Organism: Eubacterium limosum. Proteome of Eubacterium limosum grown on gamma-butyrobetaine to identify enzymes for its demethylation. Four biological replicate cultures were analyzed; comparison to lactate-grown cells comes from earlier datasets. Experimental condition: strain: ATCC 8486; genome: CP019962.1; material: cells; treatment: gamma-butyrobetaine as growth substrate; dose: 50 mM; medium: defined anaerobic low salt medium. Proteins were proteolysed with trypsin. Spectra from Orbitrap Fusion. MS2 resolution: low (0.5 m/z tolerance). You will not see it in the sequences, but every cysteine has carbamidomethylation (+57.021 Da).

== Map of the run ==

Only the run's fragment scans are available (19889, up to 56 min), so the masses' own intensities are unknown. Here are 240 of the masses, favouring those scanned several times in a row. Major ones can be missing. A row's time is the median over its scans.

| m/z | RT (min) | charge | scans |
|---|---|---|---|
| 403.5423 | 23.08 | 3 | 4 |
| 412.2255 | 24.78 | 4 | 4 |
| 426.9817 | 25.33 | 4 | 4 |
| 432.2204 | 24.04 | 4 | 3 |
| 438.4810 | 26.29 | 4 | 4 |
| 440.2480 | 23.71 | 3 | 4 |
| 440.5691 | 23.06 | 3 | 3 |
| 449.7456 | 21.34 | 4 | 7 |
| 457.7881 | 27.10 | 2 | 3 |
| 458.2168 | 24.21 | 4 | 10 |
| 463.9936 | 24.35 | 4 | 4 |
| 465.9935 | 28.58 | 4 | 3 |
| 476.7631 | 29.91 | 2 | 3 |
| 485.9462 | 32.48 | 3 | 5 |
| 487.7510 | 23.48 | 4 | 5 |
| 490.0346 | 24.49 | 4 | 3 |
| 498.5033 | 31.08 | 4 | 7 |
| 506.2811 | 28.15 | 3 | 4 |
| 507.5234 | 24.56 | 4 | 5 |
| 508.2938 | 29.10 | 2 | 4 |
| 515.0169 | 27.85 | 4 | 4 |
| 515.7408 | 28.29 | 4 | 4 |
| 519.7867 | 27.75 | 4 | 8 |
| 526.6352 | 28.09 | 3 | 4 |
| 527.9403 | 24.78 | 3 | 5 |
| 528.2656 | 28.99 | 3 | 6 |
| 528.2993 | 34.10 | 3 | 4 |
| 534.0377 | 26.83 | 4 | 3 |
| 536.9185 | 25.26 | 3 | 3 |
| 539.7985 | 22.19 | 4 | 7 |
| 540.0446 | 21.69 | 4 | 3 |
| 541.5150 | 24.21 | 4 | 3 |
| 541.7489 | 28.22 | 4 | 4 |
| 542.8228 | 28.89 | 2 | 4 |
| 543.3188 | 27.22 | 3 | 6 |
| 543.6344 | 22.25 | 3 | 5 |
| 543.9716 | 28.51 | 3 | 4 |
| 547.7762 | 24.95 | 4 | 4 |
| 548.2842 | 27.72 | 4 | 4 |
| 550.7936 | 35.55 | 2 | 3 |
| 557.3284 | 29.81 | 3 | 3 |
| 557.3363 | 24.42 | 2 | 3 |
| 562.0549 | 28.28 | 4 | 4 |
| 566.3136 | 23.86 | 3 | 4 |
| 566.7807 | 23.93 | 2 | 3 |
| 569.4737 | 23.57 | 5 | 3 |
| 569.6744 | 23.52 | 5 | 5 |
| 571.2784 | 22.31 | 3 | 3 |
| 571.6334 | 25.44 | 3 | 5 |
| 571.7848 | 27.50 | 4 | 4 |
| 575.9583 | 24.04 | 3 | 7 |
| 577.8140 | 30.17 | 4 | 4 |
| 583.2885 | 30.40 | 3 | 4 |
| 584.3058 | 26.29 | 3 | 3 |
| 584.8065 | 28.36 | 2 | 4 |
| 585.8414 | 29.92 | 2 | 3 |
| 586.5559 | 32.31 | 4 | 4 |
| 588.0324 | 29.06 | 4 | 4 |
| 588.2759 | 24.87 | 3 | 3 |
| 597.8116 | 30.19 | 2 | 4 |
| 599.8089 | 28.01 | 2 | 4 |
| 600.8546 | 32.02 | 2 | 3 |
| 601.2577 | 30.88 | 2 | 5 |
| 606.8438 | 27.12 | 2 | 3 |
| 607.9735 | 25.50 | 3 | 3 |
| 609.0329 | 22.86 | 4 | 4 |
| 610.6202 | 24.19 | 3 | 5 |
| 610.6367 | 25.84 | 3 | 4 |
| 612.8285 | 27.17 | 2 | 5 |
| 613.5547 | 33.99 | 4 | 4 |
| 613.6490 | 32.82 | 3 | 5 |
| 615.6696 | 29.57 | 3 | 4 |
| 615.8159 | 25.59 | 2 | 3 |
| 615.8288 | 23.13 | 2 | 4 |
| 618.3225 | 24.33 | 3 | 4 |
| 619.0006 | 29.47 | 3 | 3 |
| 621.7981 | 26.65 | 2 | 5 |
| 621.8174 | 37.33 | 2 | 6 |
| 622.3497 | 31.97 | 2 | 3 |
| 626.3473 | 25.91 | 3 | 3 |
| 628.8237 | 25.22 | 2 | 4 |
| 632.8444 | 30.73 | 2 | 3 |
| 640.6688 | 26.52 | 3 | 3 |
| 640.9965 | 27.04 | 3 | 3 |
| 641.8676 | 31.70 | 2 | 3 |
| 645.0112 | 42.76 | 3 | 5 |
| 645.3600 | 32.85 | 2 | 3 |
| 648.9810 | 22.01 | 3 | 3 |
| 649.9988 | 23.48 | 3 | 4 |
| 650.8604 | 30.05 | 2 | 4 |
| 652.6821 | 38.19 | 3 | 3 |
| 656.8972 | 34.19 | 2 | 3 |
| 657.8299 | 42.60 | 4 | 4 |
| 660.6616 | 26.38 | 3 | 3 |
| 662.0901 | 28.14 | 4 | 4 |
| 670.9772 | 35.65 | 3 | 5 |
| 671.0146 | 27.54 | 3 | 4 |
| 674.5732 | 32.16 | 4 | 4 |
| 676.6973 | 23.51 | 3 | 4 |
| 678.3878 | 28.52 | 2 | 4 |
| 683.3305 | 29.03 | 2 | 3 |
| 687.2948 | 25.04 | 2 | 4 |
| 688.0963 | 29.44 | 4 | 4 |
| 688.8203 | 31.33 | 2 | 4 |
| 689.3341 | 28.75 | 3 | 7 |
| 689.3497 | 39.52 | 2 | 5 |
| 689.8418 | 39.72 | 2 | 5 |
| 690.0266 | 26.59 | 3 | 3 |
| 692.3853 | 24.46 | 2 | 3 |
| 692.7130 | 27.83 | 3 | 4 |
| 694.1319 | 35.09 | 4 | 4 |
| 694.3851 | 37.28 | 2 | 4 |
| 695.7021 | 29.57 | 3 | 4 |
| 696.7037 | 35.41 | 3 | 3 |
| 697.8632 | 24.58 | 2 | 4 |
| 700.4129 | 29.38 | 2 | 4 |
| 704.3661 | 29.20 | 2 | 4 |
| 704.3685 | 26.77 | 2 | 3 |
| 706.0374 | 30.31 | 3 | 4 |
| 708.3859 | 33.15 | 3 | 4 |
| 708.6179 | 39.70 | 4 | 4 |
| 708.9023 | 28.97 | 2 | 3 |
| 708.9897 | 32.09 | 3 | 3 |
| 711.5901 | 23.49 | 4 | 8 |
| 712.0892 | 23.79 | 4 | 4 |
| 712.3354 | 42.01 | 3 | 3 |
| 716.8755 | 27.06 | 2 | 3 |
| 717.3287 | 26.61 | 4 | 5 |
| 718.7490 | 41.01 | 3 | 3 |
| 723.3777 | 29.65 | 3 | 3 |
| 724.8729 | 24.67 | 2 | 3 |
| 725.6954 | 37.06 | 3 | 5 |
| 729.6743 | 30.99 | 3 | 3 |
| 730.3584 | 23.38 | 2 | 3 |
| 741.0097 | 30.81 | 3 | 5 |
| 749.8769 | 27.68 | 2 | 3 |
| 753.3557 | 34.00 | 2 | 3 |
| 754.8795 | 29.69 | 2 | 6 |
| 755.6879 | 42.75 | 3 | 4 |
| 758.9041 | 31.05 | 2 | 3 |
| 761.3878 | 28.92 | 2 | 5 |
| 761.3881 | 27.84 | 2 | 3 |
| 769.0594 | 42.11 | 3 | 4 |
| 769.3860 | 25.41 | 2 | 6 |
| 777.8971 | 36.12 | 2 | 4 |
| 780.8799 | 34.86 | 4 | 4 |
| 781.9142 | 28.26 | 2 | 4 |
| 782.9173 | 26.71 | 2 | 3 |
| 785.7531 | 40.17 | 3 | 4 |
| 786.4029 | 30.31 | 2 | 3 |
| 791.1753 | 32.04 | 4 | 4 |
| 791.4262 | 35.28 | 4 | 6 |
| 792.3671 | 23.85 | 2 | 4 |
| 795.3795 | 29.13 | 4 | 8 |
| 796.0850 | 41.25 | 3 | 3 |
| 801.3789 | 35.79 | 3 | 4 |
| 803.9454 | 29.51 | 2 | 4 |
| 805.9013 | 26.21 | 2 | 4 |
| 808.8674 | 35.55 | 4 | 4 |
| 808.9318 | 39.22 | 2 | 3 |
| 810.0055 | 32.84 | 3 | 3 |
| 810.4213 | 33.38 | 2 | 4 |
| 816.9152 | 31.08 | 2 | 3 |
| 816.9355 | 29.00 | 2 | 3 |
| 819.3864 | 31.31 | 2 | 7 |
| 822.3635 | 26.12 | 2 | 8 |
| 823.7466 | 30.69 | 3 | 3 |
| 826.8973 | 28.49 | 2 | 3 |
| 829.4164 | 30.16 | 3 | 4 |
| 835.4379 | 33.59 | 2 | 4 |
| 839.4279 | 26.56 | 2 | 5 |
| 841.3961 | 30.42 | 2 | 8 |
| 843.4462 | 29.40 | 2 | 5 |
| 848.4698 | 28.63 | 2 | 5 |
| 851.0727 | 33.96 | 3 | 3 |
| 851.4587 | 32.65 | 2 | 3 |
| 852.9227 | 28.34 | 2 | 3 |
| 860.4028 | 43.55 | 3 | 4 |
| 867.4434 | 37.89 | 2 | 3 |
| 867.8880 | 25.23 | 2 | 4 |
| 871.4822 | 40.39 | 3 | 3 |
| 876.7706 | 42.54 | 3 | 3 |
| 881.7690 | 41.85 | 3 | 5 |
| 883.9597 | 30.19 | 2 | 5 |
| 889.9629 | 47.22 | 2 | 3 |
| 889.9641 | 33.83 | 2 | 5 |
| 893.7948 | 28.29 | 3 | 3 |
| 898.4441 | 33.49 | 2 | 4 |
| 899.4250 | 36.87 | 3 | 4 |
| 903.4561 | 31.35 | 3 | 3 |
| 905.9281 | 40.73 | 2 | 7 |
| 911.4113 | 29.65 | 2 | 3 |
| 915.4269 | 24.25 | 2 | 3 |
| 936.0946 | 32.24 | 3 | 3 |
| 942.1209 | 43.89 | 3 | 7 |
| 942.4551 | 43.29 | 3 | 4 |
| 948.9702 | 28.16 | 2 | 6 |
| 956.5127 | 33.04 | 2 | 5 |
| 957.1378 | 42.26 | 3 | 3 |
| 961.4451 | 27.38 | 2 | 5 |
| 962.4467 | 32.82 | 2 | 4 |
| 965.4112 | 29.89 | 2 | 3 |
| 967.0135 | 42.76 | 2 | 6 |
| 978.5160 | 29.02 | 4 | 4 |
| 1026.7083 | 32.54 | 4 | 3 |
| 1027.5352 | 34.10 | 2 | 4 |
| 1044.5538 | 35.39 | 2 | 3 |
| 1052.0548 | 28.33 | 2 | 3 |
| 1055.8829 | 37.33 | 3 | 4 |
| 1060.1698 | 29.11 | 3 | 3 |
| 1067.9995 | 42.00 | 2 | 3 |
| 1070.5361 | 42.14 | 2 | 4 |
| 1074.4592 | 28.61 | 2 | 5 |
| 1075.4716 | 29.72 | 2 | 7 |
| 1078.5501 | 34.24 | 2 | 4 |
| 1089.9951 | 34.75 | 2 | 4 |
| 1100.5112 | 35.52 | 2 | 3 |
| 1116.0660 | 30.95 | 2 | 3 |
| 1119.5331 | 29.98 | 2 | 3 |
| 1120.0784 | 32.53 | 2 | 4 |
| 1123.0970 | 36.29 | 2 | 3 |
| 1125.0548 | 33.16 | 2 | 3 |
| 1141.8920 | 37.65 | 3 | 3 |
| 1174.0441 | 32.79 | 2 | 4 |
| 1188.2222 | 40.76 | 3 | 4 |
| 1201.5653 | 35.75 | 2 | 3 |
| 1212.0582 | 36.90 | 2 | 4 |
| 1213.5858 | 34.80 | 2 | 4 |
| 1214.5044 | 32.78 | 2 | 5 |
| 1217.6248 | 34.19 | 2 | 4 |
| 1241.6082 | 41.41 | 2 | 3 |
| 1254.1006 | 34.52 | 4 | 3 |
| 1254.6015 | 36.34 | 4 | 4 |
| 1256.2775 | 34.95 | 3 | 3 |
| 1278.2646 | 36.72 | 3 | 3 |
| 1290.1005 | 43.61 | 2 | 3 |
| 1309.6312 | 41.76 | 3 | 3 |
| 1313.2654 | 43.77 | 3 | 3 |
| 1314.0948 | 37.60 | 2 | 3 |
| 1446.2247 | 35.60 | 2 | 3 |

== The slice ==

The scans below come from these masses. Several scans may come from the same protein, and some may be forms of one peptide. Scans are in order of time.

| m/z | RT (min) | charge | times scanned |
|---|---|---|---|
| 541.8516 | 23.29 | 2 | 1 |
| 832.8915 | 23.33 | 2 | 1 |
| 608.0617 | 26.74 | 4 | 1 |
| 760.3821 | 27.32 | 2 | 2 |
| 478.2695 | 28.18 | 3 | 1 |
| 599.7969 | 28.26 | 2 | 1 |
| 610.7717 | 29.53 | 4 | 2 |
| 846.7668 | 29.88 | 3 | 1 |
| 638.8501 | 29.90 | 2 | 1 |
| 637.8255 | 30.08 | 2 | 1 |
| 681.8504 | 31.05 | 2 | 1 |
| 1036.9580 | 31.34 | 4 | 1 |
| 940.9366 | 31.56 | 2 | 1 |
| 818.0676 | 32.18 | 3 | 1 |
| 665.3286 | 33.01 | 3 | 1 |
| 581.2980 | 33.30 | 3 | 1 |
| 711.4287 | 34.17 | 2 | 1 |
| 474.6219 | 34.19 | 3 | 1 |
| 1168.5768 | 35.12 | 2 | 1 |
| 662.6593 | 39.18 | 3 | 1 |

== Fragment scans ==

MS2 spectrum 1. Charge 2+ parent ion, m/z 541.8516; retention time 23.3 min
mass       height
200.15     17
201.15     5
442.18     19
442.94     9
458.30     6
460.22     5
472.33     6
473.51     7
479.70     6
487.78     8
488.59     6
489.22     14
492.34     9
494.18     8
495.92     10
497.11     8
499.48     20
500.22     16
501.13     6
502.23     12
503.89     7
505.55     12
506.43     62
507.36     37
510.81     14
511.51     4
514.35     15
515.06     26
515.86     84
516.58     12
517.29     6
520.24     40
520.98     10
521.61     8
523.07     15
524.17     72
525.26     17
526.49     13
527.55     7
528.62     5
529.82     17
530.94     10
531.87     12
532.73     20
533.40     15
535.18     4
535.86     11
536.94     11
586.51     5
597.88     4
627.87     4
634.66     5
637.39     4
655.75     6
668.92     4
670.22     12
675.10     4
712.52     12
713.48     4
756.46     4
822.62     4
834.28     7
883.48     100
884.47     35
Likeliest peptide: AKPSIIIVNK
How sure: 0.95
From: GTPase Der (der, A0AAC9W401)
Assigned peaks: 883.48 y8, 506.43 y9²⁺, 884.47 y8 iso1, 532.73 p-H2O²⁺, 200.15 b2, 586.51 y5, 822.62 b8

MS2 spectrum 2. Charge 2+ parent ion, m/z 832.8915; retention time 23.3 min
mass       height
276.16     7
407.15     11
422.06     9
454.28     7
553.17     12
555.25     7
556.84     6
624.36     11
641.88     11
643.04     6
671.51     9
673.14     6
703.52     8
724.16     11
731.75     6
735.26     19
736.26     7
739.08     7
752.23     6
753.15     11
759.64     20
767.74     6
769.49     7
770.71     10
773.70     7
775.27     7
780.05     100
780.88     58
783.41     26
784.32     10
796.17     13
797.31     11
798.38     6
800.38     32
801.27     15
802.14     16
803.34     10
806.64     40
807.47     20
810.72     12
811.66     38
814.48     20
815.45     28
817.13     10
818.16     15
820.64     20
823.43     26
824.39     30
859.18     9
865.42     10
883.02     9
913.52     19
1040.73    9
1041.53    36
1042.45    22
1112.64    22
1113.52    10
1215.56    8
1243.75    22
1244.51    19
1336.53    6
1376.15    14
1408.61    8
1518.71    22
Likeliest peptide: TRAPASSEIQAMCDK
How sure: 0.99
From: Ferredoxin (B2M23_16045, A0AAC9W4B5)
Assigned peaks: 1041.53 b10, 800.38 b8, 783.41 b8-NH3, 1518.71 b14, 1042.45 b10 iso1, 1112.64 b11, 1243.75 b12, 735.26 y6-NH3, 913.52 b9, 801.27 b8 iso1, 553.17 y4, 624.36 y5, 1113.52 b11 iso1, 865.42 y7, 784.32 b8-NH3 iso1, 422.06 y3, 671.51 b7, 736.26 y6-NH3 iso1, 556.84 b11²⁺, 752.23 y6, 1336.53 y12

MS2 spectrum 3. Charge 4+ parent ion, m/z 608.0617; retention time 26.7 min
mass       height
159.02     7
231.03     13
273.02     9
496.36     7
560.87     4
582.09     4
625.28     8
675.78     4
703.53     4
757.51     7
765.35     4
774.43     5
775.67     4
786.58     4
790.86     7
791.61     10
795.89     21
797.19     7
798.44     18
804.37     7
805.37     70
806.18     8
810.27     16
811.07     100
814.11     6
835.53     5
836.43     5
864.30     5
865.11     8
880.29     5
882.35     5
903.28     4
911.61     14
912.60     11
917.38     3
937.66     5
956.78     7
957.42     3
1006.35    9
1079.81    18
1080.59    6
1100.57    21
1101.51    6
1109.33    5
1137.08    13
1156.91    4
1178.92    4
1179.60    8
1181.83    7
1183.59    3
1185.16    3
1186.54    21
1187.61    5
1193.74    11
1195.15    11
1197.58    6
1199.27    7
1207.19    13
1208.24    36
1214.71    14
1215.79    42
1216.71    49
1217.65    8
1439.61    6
Likeliest peptide: no confident match

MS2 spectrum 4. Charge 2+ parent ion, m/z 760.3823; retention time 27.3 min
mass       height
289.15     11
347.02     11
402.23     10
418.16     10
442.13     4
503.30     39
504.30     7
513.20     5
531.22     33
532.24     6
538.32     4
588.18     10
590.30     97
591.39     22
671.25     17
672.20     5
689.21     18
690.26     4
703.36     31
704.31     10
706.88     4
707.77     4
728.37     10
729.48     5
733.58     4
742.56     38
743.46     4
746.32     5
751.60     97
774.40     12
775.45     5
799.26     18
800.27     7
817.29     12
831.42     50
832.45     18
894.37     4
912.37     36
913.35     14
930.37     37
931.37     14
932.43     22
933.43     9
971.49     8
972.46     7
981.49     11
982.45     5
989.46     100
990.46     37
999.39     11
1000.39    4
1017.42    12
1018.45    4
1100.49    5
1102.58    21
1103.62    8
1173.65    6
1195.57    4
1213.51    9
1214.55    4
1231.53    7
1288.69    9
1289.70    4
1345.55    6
Likeliest peptide: ACDALGTGAISTINR
How sure: 0.99
From: Ferredoxin (B2M23_16045, A0AAC9W4B5)
Assigned peaks: 989.46 y10, 590.30 y5, 751.60 p-H2O²⁺, 831.42 y8, 503.30 y4, 930.37 b10, 990.46 y10 iso1, 912.37 b10-H2O, 531.22 b5, 703.36 y6, 932.43 y9, 591.39 y5 iso1, 1102.58 y11, 799.26 b9-H2O, 832.45 y8 iso1, 689.21 b7, 671.25 b7-H2O, 931.37 b10 iso1, 913.35 b10-H2O iso1, 1017.42 b11, 774.40 y7, 817.29 b9, 289.15 y2, 999.39 b11-H2O, 347.02 b3, 588.18 b6, 704.31 y6 iso1, 402.23 y3, 418.16 b4, 1213.51 b13-H2O, 933.43 y9 iso1, 1288.69 y13, 971.49 y10-H2O, 1103.62 y11 iso1, 504.30 y4 iso1, 1231.53 b13, 800.27 b9-H2O iso1, 1173.65 y12, 1345.55 b14, 532.24 b5 iso1, 513.20 b5-H2O, 775.45 y7 iso1, 1100.49 b12-H2O, 672.20 b7-H2O iso1, 746.32 b8, 1000.39 b11-H2O iso1, 690.26 b7 iso1, 1018.45 b11 iso1, 1289.70 y13 iso1

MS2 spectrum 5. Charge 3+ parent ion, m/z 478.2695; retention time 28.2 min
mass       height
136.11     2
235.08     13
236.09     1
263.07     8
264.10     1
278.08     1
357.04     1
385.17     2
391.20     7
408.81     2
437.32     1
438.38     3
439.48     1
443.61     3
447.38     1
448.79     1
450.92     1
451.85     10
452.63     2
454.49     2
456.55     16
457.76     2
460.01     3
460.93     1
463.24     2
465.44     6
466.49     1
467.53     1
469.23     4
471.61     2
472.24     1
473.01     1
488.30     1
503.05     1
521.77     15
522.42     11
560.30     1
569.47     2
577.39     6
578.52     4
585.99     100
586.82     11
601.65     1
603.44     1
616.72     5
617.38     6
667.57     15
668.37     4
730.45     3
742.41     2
Likeliest peptide: VYQIIEEINRR
How sure: 0.99
From: Alpha-1,4 glucan phosphorylase (B2M23_07180, A0AAC9QTC6)
Assigned peaks: 585.99 y9²⁺, 456.55 y7-H2O²⁺, 521.77 y8²⁺, 667.57 y10²⁺, 235.08 a2, 263.07 b2, 391.20 b3, 465.44 y7²⁺, 617.38 b5, 438.38 b7²⁺

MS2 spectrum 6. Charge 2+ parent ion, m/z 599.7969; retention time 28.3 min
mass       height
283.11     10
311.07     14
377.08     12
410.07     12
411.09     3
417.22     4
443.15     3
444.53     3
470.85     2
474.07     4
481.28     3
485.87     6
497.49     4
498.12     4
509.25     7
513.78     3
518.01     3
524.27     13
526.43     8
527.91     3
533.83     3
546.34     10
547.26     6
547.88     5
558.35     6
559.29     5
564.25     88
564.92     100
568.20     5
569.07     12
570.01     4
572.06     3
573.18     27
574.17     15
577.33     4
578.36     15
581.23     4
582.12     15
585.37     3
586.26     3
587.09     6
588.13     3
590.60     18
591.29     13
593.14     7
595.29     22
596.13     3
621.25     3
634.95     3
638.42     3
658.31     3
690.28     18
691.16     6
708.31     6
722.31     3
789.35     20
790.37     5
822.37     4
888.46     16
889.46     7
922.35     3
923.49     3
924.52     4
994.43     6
Likeliest peptide: FGN[Deamidated]GNIAFTTR
How sure: 0.90
From: (4Fe-4S)-binding protein (B2M23_04635, A0AAC9QSI0)
Assigned peaks: 595.29 y5, 590.60 p-H2O²⁺, 690.28 y6-H2O, 578.36 y5-NH3, 524.27 y4, 377.08 b4 or y3, 691.16 y6-H2O iso1, 708.31 y6, 994.43 y9, 577.33 y5-H2O, 474.07 b5-NH3, 596.13 y5 iso1, 658.31 b7-NH3, 586.26 b6-H2O, 923.49 b9

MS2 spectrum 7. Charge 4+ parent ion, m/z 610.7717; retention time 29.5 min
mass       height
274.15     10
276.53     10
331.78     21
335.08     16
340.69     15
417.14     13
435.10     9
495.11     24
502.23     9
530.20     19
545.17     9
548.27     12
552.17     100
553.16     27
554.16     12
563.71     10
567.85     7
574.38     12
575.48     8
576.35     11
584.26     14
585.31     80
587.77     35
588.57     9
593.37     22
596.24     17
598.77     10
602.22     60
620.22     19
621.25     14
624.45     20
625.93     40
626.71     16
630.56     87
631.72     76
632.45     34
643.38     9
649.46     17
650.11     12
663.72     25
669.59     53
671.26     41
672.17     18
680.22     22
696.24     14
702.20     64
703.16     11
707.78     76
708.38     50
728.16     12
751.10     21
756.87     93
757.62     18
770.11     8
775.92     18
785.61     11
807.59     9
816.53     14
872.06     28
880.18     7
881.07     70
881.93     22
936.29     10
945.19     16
Likeliest peptide: N[Deamidated]GFDIPTLCHHPGLAEQGCCR
How sure: 0.95
From: Ferredoxin (B2M23_16045, A0AAC9W4B5)
Assigned peaks: 552.17 y4, 756.87 y19³⁺, 630.56 b17³⁺, 707.78 y18³⁺, 881.07 b16²⁺, 669.59 y17³⁺, 587.77 b16³⁺, 553.16 y4 iso1, 495.11 y3, 680.22 y5, 530.20 b5-H2O, 335.08 y2, 945.19 b17²⁺, 816.53 b15²⁺, 417.14 b4-H2O, 548.27 b5, 574.38 y10²⁺, 435.10 b4, 880.18 y7

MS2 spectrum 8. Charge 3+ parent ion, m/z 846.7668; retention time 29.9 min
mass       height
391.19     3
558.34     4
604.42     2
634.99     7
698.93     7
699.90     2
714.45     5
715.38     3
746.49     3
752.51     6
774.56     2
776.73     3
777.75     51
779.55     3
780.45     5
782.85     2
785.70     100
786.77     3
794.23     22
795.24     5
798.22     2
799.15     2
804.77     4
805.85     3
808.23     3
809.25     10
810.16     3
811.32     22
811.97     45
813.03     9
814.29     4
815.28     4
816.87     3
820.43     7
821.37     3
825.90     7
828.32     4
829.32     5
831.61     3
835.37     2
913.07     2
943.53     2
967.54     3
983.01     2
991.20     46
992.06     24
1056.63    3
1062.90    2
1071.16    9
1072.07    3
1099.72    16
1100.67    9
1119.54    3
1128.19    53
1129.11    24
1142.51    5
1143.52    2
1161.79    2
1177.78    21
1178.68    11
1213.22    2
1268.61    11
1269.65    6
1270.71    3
Likeliest peptide: IAVGGCPNNCVKPDLNDLGIVGQK
How sure: 0.99
From: (4Fe-4S)-binding protein (B2M23_04635, A0AAC9QSI0)
Assigned peaks: 785.70 y22³⁺, 1128.19 y21²⁺, 991.20 y18²⁺, 811.32 y8-H2O, 1177.78 y22²⁺, 1099.72 y20²⁺, 1268.61 y12, 809.25 y23³⁺, 1071.16 y19²⁺, 634.99 y12²⁺, 698.93 y13²⁺, 1269.65 y12 iso1, 829.32 y8, 1142.51 b11, 828.32 y15²⁺, 558.34 b6, 1056.63 y10, 1143.52 b11 iso1, 943.53 y9, 1213.22 y23²⁺

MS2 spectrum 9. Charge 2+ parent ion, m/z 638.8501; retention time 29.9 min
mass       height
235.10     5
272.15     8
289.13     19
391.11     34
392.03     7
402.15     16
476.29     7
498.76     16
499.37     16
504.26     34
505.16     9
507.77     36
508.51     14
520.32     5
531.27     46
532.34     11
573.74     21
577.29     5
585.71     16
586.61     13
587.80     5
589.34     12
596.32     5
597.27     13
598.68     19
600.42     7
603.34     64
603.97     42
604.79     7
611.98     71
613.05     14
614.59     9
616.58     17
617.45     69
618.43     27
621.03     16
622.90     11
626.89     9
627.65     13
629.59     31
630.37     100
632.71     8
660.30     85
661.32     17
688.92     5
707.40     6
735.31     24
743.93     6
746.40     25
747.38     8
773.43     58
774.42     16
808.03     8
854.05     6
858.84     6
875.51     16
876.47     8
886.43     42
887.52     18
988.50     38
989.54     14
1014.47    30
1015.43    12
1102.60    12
Relative to scan 5, this peptide measures about 156.10 Da lighter. Recurring here: scan 5's b3 and b5. Shifted by that mass, divided by the ion's charge: that scan's y9²⁺ to 507.77 (y8²⁺ here).
Likeliest peptide: VYQIIEEINR
How sure: 0.99
From: Alpha-1,4 glucan phosphorylase (B2M23_07180, A0AAC9QTC6)
Assigned peaks: 660.30 y5, 617.45 b5, 773.43 y6, 531.27 y4, 886.43 y7, 988.50 b8, 507.77 y8²⁺, 504.26 b4, 391.11 b3, 629.59 p-H2O²⁺, 1014.47 y8, 618.43 b5 iso1, 746.40 b6, 289.13 y2, 887.52 y7 iso1, 661.32 y5 iso1, 402.15 y3, 875.51 b7, 774.42 y6 iso1, 989.54 b8 iso1, 1015.43 y8 iso1, 1102.60 b9, 589.34 y9²⁺ or a5, 532.34 y4 iso1, 505.16 b4 iso1, 876.47 b7 iso1, 747.38 b6 iso1, 272.15 y2-NH3, 476.29 a4, 600.42 b5-NH3, 392.03 b3 iso1, 235.10 a2

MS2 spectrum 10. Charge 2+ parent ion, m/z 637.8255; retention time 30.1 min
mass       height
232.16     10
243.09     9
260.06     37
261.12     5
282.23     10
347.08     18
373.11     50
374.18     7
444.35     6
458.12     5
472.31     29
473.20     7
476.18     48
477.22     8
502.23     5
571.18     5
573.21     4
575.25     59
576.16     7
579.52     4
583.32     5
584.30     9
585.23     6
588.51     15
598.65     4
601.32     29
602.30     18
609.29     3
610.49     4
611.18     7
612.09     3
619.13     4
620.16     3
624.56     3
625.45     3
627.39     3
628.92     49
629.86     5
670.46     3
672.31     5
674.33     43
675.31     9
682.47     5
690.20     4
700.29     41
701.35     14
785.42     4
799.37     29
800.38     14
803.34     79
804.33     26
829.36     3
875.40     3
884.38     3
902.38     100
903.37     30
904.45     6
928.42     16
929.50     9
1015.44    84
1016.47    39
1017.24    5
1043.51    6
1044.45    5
Likeliest peptide: VCIVEVVEN[Deamidated]GR
How sure: 0.99
From: Ferredoxin (B2M23_16045, A0AAC9W4B5)
Assigned peaks: 902.38 y8, 1015.44 y9, 803.34 y7, 575.25 y5, 373.11 b3, 628.92 p-H2O²⁺, 476.18 y4, 674.33 y6, 700.29 b6, 1016.47 y9 iso1, 260.06 b2, 903.37 y8 iso1, 472.31 b4, 601.32 b5, 799.37 b7, 804.33 y7 iso1, 347.08 y3, 928.42 b8, 588.51 y10²⁺, 701.35 b6 iso1, 800.38 b7 iso1, 232.16 y2, 675.31 y6 iso1, 929.50 b8 iso1, 477.22 y4 iso1, 473.20 b4 iso1, 576.16 y5 iso1, 374.18 b3 iso1, 1043.51 b9, 458.12 y4-H2O, 583.32 b5-H2O, 672.31 a6, 785.42 y7-H2O, 573.21 a5, 884.38 y8-H2O

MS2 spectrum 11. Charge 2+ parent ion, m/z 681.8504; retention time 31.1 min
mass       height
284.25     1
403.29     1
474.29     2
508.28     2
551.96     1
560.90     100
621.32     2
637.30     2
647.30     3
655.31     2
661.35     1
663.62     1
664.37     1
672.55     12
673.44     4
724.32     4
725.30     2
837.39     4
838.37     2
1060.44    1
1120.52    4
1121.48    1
Likeliest peptide: not identified

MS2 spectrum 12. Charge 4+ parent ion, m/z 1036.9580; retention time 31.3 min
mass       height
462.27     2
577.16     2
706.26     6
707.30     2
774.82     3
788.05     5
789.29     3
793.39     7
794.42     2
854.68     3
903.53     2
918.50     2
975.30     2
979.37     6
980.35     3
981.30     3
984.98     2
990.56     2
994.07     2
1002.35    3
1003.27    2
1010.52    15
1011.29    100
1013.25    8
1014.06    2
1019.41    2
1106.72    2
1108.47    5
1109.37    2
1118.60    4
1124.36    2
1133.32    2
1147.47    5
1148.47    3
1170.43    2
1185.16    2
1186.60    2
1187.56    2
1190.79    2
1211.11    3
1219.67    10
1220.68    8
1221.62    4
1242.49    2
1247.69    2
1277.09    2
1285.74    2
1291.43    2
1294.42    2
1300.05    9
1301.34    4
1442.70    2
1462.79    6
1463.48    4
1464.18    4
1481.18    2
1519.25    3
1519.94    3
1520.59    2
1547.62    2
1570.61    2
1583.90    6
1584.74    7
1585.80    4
Likeliest peptide: KVATPYENPSVDCIGCTSCAQVCPTGAIEWSEDGETR
How sure: 0.90
From: Ferredoxin (B2M23_16045, A0AAC9W4B5)
Assigned peaks: 1219.67 b22²⁺, 1300.05 b23²⁺, 793.39 y7, 979.37 y8, 706.26 y6, 1462.79 b27²⁺, 1583.90 b29²⁺, 788.05 b14²⁺, 1108.47 y9, 1519.25 b28²⁺, 980.35 y8 iso1, 1186.60 b11, 1547.62 y14, 990.56 b18²⁺, 903.53 b8, 462.27 y4, 1109.37 y9 iso1, 794.42 y7 iso1, 707.30 y6 iso1, 1187.56 b11 iso1

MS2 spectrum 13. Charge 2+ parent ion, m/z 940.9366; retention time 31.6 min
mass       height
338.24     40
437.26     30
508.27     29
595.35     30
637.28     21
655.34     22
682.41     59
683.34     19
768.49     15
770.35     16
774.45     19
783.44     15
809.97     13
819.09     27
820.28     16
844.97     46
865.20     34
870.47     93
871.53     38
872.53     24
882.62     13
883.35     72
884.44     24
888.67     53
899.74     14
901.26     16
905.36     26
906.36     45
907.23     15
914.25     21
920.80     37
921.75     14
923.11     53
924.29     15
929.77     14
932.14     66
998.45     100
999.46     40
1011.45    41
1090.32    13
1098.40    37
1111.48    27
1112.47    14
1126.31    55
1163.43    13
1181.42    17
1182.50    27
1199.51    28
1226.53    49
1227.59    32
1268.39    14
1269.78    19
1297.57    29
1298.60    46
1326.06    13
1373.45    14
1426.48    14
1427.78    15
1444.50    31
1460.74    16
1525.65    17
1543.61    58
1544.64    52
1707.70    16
Likeliest peptide: DFASYADIQSTSSAVYR
How sure: 0.99
From: Alpha-1,4 glucan phosphorylase (B2M23_07180, A0AAC9QTC6)
Assigned peaks: 998.45 y9, 870.47 y8, 883.35 b8, 932.14 p-H2O²⁺, 682.41 y6, 1543.61 b15, 1544.64 b15 iso1, 1226.53 y11, 1011.45 b9, 999.46 y9 iso1, 338.24 y2, 871.53 y8 iso1, 1098.40 b10, 1227.59 y11 iso1, 1444.50 b14, 437.26 y3, 595.35 y5, 508.27 y4, 1297.57 y12, 1199.51 b11, 1111.48 y10, 1182.50 b11-NH3, 884.44 b8 iso1, 655.34 b6, 637.28 b6-H2O, 774.45 y14²⁺, 683.34 y6 iso1, 1525.65 b15-H2O, 1181.42 b11-H2O, 770.35 b7, 1460.74 y13, 783.44 y7, 1426.48 b14-H2O, 1112.47 y10 iso1, 1268.39 b12-H2O, 1373.45 b13, 809.97 y15²⁺

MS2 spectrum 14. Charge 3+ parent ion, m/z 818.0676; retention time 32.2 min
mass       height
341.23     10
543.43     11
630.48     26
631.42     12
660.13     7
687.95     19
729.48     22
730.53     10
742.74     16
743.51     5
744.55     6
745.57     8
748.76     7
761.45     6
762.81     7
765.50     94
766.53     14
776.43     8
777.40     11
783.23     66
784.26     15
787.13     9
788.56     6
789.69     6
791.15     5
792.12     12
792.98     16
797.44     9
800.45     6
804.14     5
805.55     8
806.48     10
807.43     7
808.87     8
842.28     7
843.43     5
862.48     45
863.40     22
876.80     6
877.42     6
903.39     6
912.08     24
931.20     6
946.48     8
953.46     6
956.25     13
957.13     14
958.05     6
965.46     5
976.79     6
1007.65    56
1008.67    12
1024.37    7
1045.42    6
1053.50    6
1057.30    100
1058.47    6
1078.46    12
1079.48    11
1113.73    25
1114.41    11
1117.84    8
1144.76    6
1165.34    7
Likeliest peptide: TVVEDNCFIGCNSNLVSPVTVK
How sure: 0.90
From: Bifunctional protein GlmU (glmU, A0AAC9QTF8)
Assigned peaks: 862.48 b15²⁺, 630.48 y6, 912.08 b16²⁺, 729.48 y7, 687.95 y13²⁺, 1078.46 b9, 631.42 y6 iso1, 543.43 y5, 730.53 y7 iso1, 744.55 y14²⁺, 1053.50 b19²⁺, 800.45 b7-H2O, 965.46 b8

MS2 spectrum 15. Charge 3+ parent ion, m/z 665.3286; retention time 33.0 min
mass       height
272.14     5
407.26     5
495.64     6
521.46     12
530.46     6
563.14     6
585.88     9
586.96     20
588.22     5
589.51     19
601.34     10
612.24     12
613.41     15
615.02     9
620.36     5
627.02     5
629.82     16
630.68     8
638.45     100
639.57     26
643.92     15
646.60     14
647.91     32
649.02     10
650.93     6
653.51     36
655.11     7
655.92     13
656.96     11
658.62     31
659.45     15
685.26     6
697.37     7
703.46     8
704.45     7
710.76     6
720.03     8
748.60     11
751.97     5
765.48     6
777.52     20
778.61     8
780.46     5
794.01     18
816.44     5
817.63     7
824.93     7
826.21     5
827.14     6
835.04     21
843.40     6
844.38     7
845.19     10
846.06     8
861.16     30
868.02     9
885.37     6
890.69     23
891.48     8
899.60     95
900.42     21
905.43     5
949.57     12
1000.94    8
Likeliest peptide: PVEDFDLSTFNQGHFLK
How sure: 0.99
From: Alpha-1,4 glucan phosphorylase (B2M23_07180, A0AAC9QTC6)
Assigned peaks: 899.60 y15²⁺, 835.04 y14²⁺, 777.52 y13²⁺, 646.60 y11²⁺, 601.34 y5, 868.02 b15²⁺, 703.46 b6, 697.37 b12²⁺, 885.37 b8-H2O, 843.40 y7, 685.26 b6-H2O, 588.22 b5, 407.26 y3, 816.44 b7

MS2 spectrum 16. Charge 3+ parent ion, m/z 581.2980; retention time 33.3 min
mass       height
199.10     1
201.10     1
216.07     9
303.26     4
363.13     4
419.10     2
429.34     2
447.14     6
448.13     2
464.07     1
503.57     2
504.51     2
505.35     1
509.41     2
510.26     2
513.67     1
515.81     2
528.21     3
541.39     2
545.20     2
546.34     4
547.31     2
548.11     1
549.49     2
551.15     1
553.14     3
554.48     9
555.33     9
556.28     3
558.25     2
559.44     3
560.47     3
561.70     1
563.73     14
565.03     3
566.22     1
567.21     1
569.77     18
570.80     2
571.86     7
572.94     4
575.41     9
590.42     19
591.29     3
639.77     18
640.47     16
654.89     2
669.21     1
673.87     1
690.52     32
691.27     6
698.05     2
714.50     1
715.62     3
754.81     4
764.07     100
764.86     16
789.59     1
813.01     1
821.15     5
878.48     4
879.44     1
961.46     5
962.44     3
Likeliest peptide: TNFTVGDLTIDFDKR
How sure: 0.99
From: Stage 0 sporulation protein A homolog (B2M23_14990, A0AAC9W3Y2)
Assigned peaks: 764.07 y13²⁺, 690.52 y12²⁺, 590.42 y10²⁺, 639.77 y11²⁺, 216.07 b2, 575.41 p-H2O³⁺, 447.14 b4-NH3, 821.15 y14²⁺, 546.34 b5-NH3, 363.13 b3, 303.26 y2, 545.20 b5-H2O, 547.31 b5-NH3 iso1

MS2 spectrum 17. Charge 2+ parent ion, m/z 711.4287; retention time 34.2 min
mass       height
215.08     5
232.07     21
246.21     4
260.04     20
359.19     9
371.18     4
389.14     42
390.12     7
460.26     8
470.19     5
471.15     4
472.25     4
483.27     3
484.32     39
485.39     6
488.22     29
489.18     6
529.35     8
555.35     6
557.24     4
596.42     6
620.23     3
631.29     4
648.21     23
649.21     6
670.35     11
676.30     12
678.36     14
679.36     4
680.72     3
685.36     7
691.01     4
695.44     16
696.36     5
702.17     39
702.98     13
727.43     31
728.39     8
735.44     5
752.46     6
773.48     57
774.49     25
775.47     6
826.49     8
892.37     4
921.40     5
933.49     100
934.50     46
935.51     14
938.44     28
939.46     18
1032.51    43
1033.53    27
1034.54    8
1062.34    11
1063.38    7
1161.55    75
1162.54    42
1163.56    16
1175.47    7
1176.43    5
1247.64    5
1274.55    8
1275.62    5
Likeliest peptide: GNVLVLVGDAPLVR
How sure: 0.99
From: Bifunctional protein GlmU (glmU, A0AAC9QTF8)
Assigned peaks: 702.17 p-H2O²⁺, 484.32 y4, 727.43 y7, 938.44 b10, 695.44 b7, 678.36 b7-NH3, 670.35 y6, 728.39 y7 iso1, 826.49 y8, 752.46 b8, 596.42 b6, 485.39 y4 iso1, 555.35 y5, 1247.64 b13, 696.36 b7 iso1, 735.44 b8-NH3, 679.36 b7-NH3 iso1, 483.27 b5

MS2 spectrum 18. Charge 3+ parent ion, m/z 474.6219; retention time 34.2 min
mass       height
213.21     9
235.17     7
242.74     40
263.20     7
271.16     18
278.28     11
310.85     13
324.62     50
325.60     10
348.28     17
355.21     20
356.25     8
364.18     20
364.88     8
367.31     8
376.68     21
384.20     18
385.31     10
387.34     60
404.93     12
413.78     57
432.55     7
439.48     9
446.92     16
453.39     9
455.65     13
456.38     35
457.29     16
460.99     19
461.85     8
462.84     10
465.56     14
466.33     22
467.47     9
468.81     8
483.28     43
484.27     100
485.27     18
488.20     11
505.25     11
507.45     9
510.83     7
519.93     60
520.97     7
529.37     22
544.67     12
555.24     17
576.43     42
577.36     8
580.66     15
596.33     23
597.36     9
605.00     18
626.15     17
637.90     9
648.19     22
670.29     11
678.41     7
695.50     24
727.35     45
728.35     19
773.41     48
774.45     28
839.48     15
The same neutral mass as scan 17, at another charge and at about the same time. Shared peaks include scan 17's b5, b6, b7, y4, y5, y6 and y7.
Likeliest peptide: GNVLVLVGDAPLVR
How sure: 0.99
From: Bifunctional protein GlmU (glmU, A0AAC9QTF8)
Assigned peaks: 484.27 y4, 387.34 y3, 519.93 y10²⁺, 413.78 y8²⁺, 727.35 y7, 483.28 b5, 576.43 y11²⁺, 242.74 y4²⁺, 695.50 b7, 596.33 b6, 466.33 y4-H2O or b5-NH3, 376.68 b8²⁺, 364.18 y7²⁺, 728.35 y7 iso1, 485.27 y4 iso1, 271.16 b3, 384.20 b4, 555.24 y5, 626.15 y12²⁺, 348.28 b7²⁺, 670.29 y6, 278.28 y5²⁺, 597.36 b6 iso1, 468.81 p-H2O³⁺, 510.83 y10-H2O²⁺, 678.41 b7-NH3

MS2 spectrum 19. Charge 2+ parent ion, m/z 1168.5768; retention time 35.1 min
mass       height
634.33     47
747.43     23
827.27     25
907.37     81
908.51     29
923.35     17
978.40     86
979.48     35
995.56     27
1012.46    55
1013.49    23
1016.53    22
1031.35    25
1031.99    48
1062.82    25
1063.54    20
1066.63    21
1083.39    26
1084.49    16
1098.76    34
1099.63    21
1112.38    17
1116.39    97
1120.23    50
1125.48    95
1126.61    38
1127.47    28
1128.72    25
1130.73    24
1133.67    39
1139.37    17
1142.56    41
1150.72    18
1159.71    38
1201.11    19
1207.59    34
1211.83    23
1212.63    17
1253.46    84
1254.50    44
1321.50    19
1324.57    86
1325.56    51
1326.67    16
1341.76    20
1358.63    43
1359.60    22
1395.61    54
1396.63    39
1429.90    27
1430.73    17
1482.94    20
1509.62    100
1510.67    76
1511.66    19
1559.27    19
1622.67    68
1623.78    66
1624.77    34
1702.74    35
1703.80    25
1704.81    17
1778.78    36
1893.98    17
Likeliest peptide: VITEDGVLNAAQFACLSEAAEK
How sure: 0.99
From: (4Fe-4S)-binding protein (B2M23_04635, A0AAC9QSI0)
Assigned peaks: 1509.62 y14, 1125.48 y10, 978.40 y9, 1324.57 y12, 1253.46 y11, 907.37 y8, 1510.67 y14 iso1, 1622.67 y15, 1623.78 y15 iso1, 1012.46 b10, 1395.61 y13, 1325.56 y12 iso1, 634.33 y6, 1254.50 y11 iso1, 1358.63 b13, 1396.63 y13 iso1, 1126.61 y10 iso1, 1159.71 p-H2O²⁺, 1778.78 y17, 979.48 y9 iso1, 1702.74 b16, 908.51 y8 iso1, 995.56 b10-NH3, 1083.39 b11, 827.27 b8, 1013.49 b10 iso1, 747.43 y7, 1359.60 b13 iso1, 923.35 b9-H2O, 1893.98 y18, 1084.49 b11 iso1

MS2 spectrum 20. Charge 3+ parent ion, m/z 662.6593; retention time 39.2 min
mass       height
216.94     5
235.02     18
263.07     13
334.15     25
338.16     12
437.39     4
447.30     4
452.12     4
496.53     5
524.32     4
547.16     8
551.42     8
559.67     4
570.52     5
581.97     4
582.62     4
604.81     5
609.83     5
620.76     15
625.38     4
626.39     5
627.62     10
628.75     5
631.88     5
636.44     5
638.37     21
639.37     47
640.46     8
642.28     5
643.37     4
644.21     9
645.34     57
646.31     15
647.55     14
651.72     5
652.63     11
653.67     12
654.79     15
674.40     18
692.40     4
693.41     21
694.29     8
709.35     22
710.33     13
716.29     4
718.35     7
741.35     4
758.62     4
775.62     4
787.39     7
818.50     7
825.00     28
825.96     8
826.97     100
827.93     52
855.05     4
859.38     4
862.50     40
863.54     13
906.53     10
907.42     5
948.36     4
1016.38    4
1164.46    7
Likeliest peptide: DFAPYVDIQDIASNVYR
How sure: 0.99
From: a variant or close relative of Alpha-1,4 glucan phosphorylase (B2M23_07180, A0AAC9QTC6)
Assigned peaks: 826.97 y14²⁺, 639.37 b11²⁺, 862.50 y15²⁺, 825.00 b15²⁺, 334.15 b3, 709.35 y6, 693.41 b6, 638.37 y5, 235.02 a2, 263.07 b2, 710.33 y6 iso1, 338.16 y2, 906.53 b16²⁺, 694.29 b6 iso1, 551.42 y4, 718.35 b13²⁺, 1164.46 b10, 437.39 y3, 692.40 y6-NH3

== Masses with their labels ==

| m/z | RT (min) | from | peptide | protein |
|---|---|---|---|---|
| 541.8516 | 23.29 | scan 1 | AKPSIIIVNK | der |
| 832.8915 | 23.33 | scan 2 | TRAPASSEIQAMCDK | Ferredoxin (A0AAC9W4B5) |
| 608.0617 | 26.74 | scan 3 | unknown | - |
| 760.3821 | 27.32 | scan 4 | ACDALGTGAISTINR | Ferredoxin (A0AAC9W4B5) |
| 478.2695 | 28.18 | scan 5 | VYQIIEEINRR | Alpha-1,4 glucan phosphorylase (A0AAC9QTC6) |
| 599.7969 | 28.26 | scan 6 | FGN[Deamidated]GNIAFTTR | (4Fe-4S)-binding protein (A0AAC9QSI0) |
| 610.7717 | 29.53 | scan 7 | N[Deamidated]GFDIPTLCHHPGLAEQGCCR | Ferredoxin (A0AAC9W4B5) |
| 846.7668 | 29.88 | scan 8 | IAVGGCPNNCVKPDLNDLGIVGQK | (4Fe-4S)-binding protein (A0AAC9QSI0) |
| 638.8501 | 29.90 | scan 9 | VYQIIEEINR | Alpha-1,4 glucan phosphorylase (A0AAC9QTC6) |
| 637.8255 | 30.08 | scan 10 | VCIVEVVEN[Deamidated]GR | Ferredoxin (A0AAC9W4B5) |
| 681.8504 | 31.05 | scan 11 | unknown | - |
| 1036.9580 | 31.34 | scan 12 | KVATPYENPSVDCIGCTSCAQVCPTGAIEWSEDGETR | Ferredoxin (A0AAC9W4B5) |
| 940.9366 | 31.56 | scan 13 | DFASYADIQSTSSAVYR | Alpha-1,4 glucan phosphorylase (A0AAC9QTC6) |
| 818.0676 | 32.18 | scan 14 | TVVEDNCFIGCNSNLVSPVTVK | glmU |
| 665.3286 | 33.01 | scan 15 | PVEDFDLSTFNQGHFLK | Alpha-1,4 glucan phosphorylase (A0AAC9QTC6) |
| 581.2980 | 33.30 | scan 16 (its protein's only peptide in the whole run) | TNFTVGDLTIDFDKR | Stage 0 sporulation protein A homolog (A0AAC9W3Y2) (rests on one peptide) |
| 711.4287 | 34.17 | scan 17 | GNVLVLVGDAPLVR | glmU |
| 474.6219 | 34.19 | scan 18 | GNVLVLVGDAPLVR | glmU |
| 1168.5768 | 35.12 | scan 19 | VITEDGVLNAAQFACLSEAAEK | (4Fe-4S)-binding protein (A0AAC9QSI0) |
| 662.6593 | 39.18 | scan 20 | DFAPYVDIQDIASNVYR | a variant or close relative of Alpha-1,4 glucan phosphorylase (A0AAC9QTC6) |

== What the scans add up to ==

- Scans 2, 4, 7, 10 and 12: 5 peptides of Ferredoxin (B2M23_16045, A0AAC9W4B5). These scans cover residues 26-57, 94-108, 134-148 and 153-189 of its 248 residues.
- Scans 5, 9, 13, 15 and 20: 5 peptides of Alpha-1,4 glucan phosphorylase (B2M23_07180, A0AAC9QTC6) or of its close relatives.
- Scans 6, 8 and 19: 3 peptides of (4Fe-4S)-binding protein (B2M23_04635, A0AAC9QSI0). These scans cover residues 29-61 and 139-162 of its 311 residues.
- Scans 14, 17 and 18: 2 peptides of Bifunctional protein GlmU (glmU, A0AAC9QTF8). These scans cover residues 95-108 and 394-415 of its 460 residues.